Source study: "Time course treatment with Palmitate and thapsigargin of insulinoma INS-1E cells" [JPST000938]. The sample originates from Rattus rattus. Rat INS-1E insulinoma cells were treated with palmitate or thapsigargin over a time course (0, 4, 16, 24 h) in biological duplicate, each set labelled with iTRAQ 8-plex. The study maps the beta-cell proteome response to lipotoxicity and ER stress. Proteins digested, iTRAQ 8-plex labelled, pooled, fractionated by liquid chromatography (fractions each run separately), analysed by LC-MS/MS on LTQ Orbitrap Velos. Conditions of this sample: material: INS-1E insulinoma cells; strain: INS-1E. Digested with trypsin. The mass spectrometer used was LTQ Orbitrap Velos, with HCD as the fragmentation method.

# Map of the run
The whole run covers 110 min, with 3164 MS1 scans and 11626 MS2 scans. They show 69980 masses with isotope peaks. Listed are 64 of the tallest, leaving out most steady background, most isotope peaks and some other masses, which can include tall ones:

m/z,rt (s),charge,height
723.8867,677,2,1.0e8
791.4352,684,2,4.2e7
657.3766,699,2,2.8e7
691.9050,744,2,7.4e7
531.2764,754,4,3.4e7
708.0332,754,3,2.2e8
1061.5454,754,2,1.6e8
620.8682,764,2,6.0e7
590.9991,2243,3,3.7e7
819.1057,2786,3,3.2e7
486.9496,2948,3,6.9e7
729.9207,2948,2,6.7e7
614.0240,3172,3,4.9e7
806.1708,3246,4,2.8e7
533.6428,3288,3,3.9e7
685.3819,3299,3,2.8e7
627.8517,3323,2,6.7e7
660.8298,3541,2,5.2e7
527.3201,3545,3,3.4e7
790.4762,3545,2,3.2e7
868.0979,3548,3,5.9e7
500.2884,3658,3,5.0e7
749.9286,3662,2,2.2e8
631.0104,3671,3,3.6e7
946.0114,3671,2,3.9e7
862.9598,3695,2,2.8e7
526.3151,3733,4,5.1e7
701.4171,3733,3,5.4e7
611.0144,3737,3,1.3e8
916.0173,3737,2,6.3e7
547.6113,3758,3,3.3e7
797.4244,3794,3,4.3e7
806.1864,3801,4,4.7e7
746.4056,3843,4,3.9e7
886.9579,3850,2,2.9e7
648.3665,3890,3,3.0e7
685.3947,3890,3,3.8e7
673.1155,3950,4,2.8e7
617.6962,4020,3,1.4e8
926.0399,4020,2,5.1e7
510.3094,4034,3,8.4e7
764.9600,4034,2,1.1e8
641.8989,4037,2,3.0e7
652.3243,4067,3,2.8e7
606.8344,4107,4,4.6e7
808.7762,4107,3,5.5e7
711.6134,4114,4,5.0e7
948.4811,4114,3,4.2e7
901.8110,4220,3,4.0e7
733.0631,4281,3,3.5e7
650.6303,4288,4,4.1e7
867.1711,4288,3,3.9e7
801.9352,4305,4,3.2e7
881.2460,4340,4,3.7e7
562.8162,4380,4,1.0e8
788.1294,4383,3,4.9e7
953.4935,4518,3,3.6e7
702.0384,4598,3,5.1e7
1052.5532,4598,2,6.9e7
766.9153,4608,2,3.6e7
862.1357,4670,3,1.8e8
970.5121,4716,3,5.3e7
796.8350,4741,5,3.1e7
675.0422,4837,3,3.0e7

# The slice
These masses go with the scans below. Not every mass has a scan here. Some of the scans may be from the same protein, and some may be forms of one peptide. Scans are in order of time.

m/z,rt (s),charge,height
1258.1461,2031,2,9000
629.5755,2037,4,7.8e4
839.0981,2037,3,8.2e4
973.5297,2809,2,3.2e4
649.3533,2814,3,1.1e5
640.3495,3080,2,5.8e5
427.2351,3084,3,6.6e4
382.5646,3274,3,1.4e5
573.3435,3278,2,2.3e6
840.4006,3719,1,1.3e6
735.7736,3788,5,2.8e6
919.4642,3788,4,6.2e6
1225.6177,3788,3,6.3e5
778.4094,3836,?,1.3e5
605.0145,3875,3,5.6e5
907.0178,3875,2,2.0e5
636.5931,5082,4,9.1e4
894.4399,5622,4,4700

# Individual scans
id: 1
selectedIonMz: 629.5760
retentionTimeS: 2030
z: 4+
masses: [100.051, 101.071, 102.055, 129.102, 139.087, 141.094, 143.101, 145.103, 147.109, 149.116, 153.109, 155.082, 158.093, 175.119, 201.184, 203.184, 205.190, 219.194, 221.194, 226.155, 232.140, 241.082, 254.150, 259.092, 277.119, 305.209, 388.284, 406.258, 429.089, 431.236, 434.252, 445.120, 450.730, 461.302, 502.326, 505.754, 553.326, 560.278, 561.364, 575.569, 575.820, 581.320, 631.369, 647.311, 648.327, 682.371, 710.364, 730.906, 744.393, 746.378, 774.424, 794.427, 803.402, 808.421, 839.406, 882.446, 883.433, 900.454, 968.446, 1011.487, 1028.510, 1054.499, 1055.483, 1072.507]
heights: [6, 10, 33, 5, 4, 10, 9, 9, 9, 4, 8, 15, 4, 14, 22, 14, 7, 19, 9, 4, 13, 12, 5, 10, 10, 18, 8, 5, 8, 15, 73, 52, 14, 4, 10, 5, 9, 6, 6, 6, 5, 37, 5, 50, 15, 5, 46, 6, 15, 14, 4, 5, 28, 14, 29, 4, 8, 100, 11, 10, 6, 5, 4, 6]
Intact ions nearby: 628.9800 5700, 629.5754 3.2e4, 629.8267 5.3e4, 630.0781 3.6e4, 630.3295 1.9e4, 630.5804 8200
Interpreted peaks:
ion	m/z
y1 +R	175.12
y3 +QQ	431.24
y4 +E	560.28
y5 +S	647.31
y6 +V	746.38
y7 +G	803.40
y8 +P	900.45
y8^2	450.73
y9 +Q	1028.51
y10^2 +K[iTRAQ8plex]	730.91
y11^2 +S	774.42
b1 +[iTRAQ8plex]-E	434.25
b2 +F	581.32
b3 +E	710.36
b4 +E	839.41
b5 +E	968.45
b6 +S	1055.48
b7^2 +K[iTRAQ8plex]	744.39
b8^2 +Q	808.42
y1-17	158.09
y8-18	882.45
y8-17	883.43
y9-17	1011.49
y9-18^2	505.75
a1	406.26
a2	553.33
a3	682.37
internal PG	155.08
internal EE-18	241.08
internal PGV	254.15
internal EE	259.09
internal FE	277.12
internal K[iTRAQ8plex]Q	561.36
immonium Q	101.07
immonium E	102.06
intact tag	305.21
ID: [iTRAQ8plex]-EFEEESK[iTRAQ8plex]QPGVSEQQR (confidence 0.99)

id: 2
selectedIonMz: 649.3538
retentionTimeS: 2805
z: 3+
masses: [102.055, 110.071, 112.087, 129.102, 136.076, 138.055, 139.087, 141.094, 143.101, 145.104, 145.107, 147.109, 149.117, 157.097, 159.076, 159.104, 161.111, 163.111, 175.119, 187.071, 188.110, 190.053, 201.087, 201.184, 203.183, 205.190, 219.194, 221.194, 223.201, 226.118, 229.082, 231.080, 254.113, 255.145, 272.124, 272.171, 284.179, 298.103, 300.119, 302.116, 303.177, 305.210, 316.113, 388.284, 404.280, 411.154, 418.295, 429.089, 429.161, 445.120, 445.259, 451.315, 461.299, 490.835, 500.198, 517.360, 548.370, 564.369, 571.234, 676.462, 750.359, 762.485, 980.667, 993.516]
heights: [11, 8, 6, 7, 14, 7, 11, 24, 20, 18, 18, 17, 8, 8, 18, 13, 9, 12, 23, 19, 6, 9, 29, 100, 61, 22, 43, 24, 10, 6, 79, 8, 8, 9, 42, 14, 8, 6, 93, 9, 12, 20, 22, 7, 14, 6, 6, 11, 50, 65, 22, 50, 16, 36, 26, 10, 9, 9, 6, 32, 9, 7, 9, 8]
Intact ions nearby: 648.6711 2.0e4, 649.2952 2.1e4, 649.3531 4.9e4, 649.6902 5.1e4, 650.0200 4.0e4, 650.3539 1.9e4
Interpreted peaks:
ion	m/z
y1 +K[iTRAQ8plex]	451.32
y3 +PK[iTRAQ8plex]	980.67
y3^2	490.84
y4^2 +F	564.37
b2 +[Acetyl]-AD	229.08
b3 +A	300.12
b4 +E	429.16
b5 +A	500.20
b6 +A	571.23
b4-18	411.15
a2	201.09
a3	272.12
internal DAE-18	298.10
internal DAE	316.11
immonium E	102.06
intact tag	305.21
ID: [Acetyl]-ADAEAAM[Oxidation]TFPK[iTRAQ8plex]K[iTRAQ8plex] (confidence 0.99)

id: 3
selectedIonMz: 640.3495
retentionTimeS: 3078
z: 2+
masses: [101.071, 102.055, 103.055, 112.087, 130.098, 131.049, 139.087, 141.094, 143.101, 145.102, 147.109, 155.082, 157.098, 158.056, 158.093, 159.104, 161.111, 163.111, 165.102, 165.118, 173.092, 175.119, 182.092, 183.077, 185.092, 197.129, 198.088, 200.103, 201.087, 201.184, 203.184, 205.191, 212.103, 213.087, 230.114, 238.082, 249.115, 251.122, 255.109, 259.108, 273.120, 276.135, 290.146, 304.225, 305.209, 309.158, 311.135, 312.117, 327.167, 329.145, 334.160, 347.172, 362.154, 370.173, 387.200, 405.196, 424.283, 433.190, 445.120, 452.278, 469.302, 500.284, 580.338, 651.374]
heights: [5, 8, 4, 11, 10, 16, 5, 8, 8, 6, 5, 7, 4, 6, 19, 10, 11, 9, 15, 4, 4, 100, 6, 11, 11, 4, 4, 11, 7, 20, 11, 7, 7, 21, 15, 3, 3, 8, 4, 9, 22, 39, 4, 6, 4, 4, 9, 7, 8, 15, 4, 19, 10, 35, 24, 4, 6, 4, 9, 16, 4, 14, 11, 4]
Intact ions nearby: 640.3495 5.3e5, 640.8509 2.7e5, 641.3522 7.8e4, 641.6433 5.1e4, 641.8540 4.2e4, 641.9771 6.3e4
Interpreted peaks:
ion	m/z
y1 +R	175.12
y2 +D	290.15
y3 +P	387.20
y4 +I	500.28
b1 +[iTRAQ8plex]-F	452.28
b2 +Q	580.34
b3 +A	651.37
y1-17	158.09
y2-17	273.12
y3-17	370.17
a1	424.28
internal QAE-18	311.14
internal QAE	329.15
immonium Q	101.07
immonium E	102.06
immonium R-17	112.09
intact tag	305.21
ID: [iTRAQ8plex]-FQAEIPDR (confidence 0.99)

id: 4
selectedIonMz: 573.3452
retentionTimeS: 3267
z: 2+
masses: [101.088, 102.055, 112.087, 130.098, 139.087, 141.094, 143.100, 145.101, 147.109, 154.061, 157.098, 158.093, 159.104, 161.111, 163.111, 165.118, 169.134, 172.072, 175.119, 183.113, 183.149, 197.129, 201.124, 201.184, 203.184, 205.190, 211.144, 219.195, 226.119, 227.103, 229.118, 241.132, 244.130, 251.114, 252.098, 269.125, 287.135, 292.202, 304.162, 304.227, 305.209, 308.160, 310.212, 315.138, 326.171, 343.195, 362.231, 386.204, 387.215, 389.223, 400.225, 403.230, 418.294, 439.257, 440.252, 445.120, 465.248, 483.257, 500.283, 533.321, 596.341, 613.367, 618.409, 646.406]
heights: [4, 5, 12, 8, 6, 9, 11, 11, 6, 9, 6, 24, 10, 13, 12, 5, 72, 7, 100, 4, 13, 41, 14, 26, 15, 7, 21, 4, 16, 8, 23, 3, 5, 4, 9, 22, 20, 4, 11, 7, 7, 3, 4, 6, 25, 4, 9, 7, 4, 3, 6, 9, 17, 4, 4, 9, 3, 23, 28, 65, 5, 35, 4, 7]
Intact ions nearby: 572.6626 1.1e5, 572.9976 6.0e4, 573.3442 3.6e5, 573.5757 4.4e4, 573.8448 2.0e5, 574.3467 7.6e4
Interpreted peaks:
ion	m/z
y1 +R	175.12
y2 +E	304.16
y3 +V	403.23
y4 +P	500.28
y5 +L	613.37
b1 +[iTRAQ8plex]-L	418.29
b2 +D	533.32
b3 +L	646.41
y1-17	158.09
y2-17	287.14
y3-17	386.20
y4-17	483.26
y5-17	596.34
a3	618.41
internal LPV	310.21
internal DLP	326.17
internal LPVE	439.26
immonium E	102.06
immonium R-17	112.09
intact tag	305.21
ID: [iTRAQ8plex]-LDLPVER (confidence 0.95)

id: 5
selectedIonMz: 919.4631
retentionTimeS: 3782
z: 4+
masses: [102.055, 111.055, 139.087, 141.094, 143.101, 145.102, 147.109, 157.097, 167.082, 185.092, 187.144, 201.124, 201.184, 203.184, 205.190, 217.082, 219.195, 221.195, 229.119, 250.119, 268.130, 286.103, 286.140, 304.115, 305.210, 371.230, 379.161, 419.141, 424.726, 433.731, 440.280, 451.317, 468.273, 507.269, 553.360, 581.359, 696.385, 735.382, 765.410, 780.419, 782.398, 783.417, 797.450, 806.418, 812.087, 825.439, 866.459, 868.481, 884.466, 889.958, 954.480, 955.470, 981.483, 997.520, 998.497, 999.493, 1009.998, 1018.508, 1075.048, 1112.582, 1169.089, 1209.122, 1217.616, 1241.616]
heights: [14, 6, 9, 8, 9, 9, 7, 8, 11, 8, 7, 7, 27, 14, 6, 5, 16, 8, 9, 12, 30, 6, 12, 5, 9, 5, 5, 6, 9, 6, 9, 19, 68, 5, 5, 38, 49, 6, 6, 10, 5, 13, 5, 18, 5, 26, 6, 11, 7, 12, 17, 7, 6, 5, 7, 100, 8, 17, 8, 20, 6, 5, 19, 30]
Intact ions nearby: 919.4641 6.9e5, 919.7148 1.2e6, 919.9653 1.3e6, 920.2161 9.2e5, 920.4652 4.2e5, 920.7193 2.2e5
Interpreted peaks:
ion	m/z
y1 +K[iTRAQ8plex]	451.32
y3 +W[Dioxidation]Q	797.45
y4 +A	868.48
y5 +E	997.52
y10^2	825.44
y11^2 +E	889.96
y12^2 +E	954.48
y13^2 +Q	1018.51
y14^2 +L	1075.05
y16^2 +ST	1169.09
y17^2 +P	1217.62
y17^3	812.09
b1 +[iTRAQ8plex]-Y	468.27
b2 +I	581.36
b3 +D	696.39
b4 +S	783.42
b5 +T	884.47
b6 +D	999.49
b7 +L	1112.58
b8 +E	1241.62
y3-17	780.42
y13-17^2	1010.00
b4-18	765.41
b5-18	866.46
b6-18	981.48
a1	440.28
a2	553.36
internal PS-28	157.10
internal PS-18	167.08
internal PS	185.09
internal ID-28	201.12
internal TD	217.08
internal ID	229.12
internal PST-18	268.13
internal DST-18	286.10
internal PST	286.14
internal DST	304.12
internal DSTD	419.14
internal PVRYHE	782.40
immonium E	102.06
intact tag	305.21
ID: [iTRAQ8plex]-YIDSTDLEPSTLQEEPVRYHEAW[Dioxidation]QK[iTRAQ8plex] (confidence 0.90)

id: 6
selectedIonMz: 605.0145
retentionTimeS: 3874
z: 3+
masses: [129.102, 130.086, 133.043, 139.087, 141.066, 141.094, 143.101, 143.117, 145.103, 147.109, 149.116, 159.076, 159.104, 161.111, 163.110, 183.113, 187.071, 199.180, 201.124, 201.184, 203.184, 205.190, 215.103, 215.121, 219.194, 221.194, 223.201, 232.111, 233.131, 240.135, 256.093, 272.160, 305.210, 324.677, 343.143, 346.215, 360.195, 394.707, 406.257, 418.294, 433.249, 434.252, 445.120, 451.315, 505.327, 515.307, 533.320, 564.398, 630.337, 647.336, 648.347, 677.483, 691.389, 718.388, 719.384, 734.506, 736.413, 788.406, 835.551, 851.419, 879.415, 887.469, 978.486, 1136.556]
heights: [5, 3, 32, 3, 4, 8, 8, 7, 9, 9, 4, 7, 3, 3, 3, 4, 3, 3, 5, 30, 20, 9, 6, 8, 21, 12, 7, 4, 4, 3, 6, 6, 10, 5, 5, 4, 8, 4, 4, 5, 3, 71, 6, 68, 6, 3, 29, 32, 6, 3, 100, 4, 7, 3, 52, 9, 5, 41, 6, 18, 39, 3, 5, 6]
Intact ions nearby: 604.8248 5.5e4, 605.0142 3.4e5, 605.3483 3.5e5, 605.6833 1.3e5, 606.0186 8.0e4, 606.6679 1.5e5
Interpreted peaks:
ion	m/z
y1 +K[iTRAQ8plex]	451.32
y2 +L	564.40
y3 +L	677.48
y4 +G	734.51
y5 +T	835.55
b1 +[iTRAQ8plex]-E	434.25
b2 +V	533.32
b3 +D	648.35
b4 +A	719.38
b5 +C[Carbamidomethyl]	879.42
b6 +V	978.49
b8 +TG	1136.56
b2-18	515.31
b3-18	630.34
a1	406.26
a2	505.33
a4	691.39
a5	851.42
internal TG-18	141.07
internal TG	159.08
internal VT-18	183.11
internal DA	187.07
internal VT	201.12
internal VD	215.10
internal TGL	272.16
immonium C(cam)	133.04
intact tag	305.21
ID: [iTRAQ8plex]-EVDAC[Carbamidomethyl]VTGLLK[iTRAQ8plex] (confidence 0.99)

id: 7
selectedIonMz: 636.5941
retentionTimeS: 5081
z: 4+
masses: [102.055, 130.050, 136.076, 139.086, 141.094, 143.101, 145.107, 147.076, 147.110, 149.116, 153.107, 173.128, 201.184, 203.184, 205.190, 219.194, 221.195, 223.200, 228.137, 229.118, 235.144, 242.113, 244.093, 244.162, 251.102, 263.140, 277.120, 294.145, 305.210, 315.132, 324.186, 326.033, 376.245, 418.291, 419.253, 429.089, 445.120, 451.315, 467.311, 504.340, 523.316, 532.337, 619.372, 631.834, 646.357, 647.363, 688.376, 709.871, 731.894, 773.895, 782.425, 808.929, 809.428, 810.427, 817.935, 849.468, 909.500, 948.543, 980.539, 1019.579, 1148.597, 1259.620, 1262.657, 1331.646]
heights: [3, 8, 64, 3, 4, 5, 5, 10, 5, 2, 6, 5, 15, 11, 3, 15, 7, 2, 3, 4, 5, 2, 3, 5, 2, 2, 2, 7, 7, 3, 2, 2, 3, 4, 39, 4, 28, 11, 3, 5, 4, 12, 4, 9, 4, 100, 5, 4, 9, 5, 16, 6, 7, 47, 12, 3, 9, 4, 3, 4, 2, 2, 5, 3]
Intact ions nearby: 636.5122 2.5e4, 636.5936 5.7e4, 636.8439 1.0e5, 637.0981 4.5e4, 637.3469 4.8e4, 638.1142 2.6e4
Interpreted peaks: -
ID: not identified

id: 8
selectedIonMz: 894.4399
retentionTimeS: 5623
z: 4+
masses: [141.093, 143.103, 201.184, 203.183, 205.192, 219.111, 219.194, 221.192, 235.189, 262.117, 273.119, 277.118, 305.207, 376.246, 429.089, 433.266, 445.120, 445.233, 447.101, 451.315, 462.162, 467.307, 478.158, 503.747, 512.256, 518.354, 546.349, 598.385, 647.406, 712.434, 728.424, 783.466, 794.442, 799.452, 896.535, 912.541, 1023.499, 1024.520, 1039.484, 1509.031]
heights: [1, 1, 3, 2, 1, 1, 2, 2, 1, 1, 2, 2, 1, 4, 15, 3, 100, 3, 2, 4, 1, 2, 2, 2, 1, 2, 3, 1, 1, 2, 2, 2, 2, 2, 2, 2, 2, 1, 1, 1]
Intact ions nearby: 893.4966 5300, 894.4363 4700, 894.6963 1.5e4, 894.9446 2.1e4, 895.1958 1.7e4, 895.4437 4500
Interpreted peaks: -
ID: no confident match

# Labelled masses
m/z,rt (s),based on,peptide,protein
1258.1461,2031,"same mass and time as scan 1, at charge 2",[iTRAQ8plex]-EFEEESK[iTRAQ8plex]QPGVSEQQR,Mta2
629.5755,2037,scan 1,[iTRAQ8plex]-EFEEESK[iTRAQ8plex]QPGVSEQQR,Mta2
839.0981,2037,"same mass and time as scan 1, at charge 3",[iTRAQ8plex]-EFEEESK[iTRAQ8plex]QPGVSEQQR,Mta2
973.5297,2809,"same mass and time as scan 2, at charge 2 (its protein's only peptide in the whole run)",[Acetyl]-ADAEAAM[Oxidation]TFPK[iTRAQ8plex]K[iTRAQ8plex],Dkc1 (rests on one peptide)
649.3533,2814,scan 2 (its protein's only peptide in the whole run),[Acetyl]-ADAEAAM[Oxidation]TFPK[iTRAQ8plex]K[iTRAQ8plex],Dkc1 (rests on one peptide)
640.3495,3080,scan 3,[iTRAQ8plex]-FQAEIPDR,Mta2
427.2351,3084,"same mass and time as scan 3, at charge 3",[iTRAQ8plex]-FQAEIPDR,Mta2
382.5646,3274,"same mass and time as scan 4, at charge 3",[iTRAQ8plex]-LDLPVER,Ctps1
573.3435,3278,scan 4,[iTRAQ8plex]-LDLPVER,Ctps1
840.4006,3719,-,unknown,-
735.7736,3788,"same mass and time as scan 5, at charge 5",[iTRAQ8plex]-YIDSTDLEPSTLQEEPVRYHEAW[Dioxidation]QK[iTRAQ8plex],Ctps1
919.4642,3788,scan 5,[iTRAQ8plex]-YIDSTDLEPSTLQEEPVRYHEAW[Dioxidation]QK[iTRAQ8plex],Ctps1
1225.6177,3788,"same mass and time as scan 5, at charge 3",[iTRAQ8plex]-YIDSTDLEPSTLQEEPVRYHEAW[Dioxidation]QK[iTRAQ8plex],Ctps1
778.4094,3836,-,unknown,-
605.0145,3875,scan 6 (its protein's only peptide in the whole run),[iTRAQ8plex]-EVDAC[Carbamidomethyl]VTGLLK[iTRAQ8plex],Secisbp2 (rests on one peptide)
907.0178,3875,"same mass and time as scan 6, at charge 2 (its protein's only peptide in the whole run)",[iTRAQ8plex]-EVDAC[Carbamidomethyl]VTGLLK[iTRAQ8plex],Secisbp2 (rests on one peptide)
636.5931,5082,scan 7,unknown,-
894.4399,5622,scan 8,unknown,-

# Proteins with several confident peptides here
- Scans 1 and 3: 2 peptides of Metastasis-associated gene family, member 2 (Mta2, B2GV01, Rattus norvegicus). These scans cover residues 65-80 and 153-160 of its 668 residues.
- Scans 4 and 5: 2 peptides of CTP synthase (Ctps1, A0ABK0L143, Rattus norvegicus). These scans cover residues 282-288 and 348-372 of its 603 residues.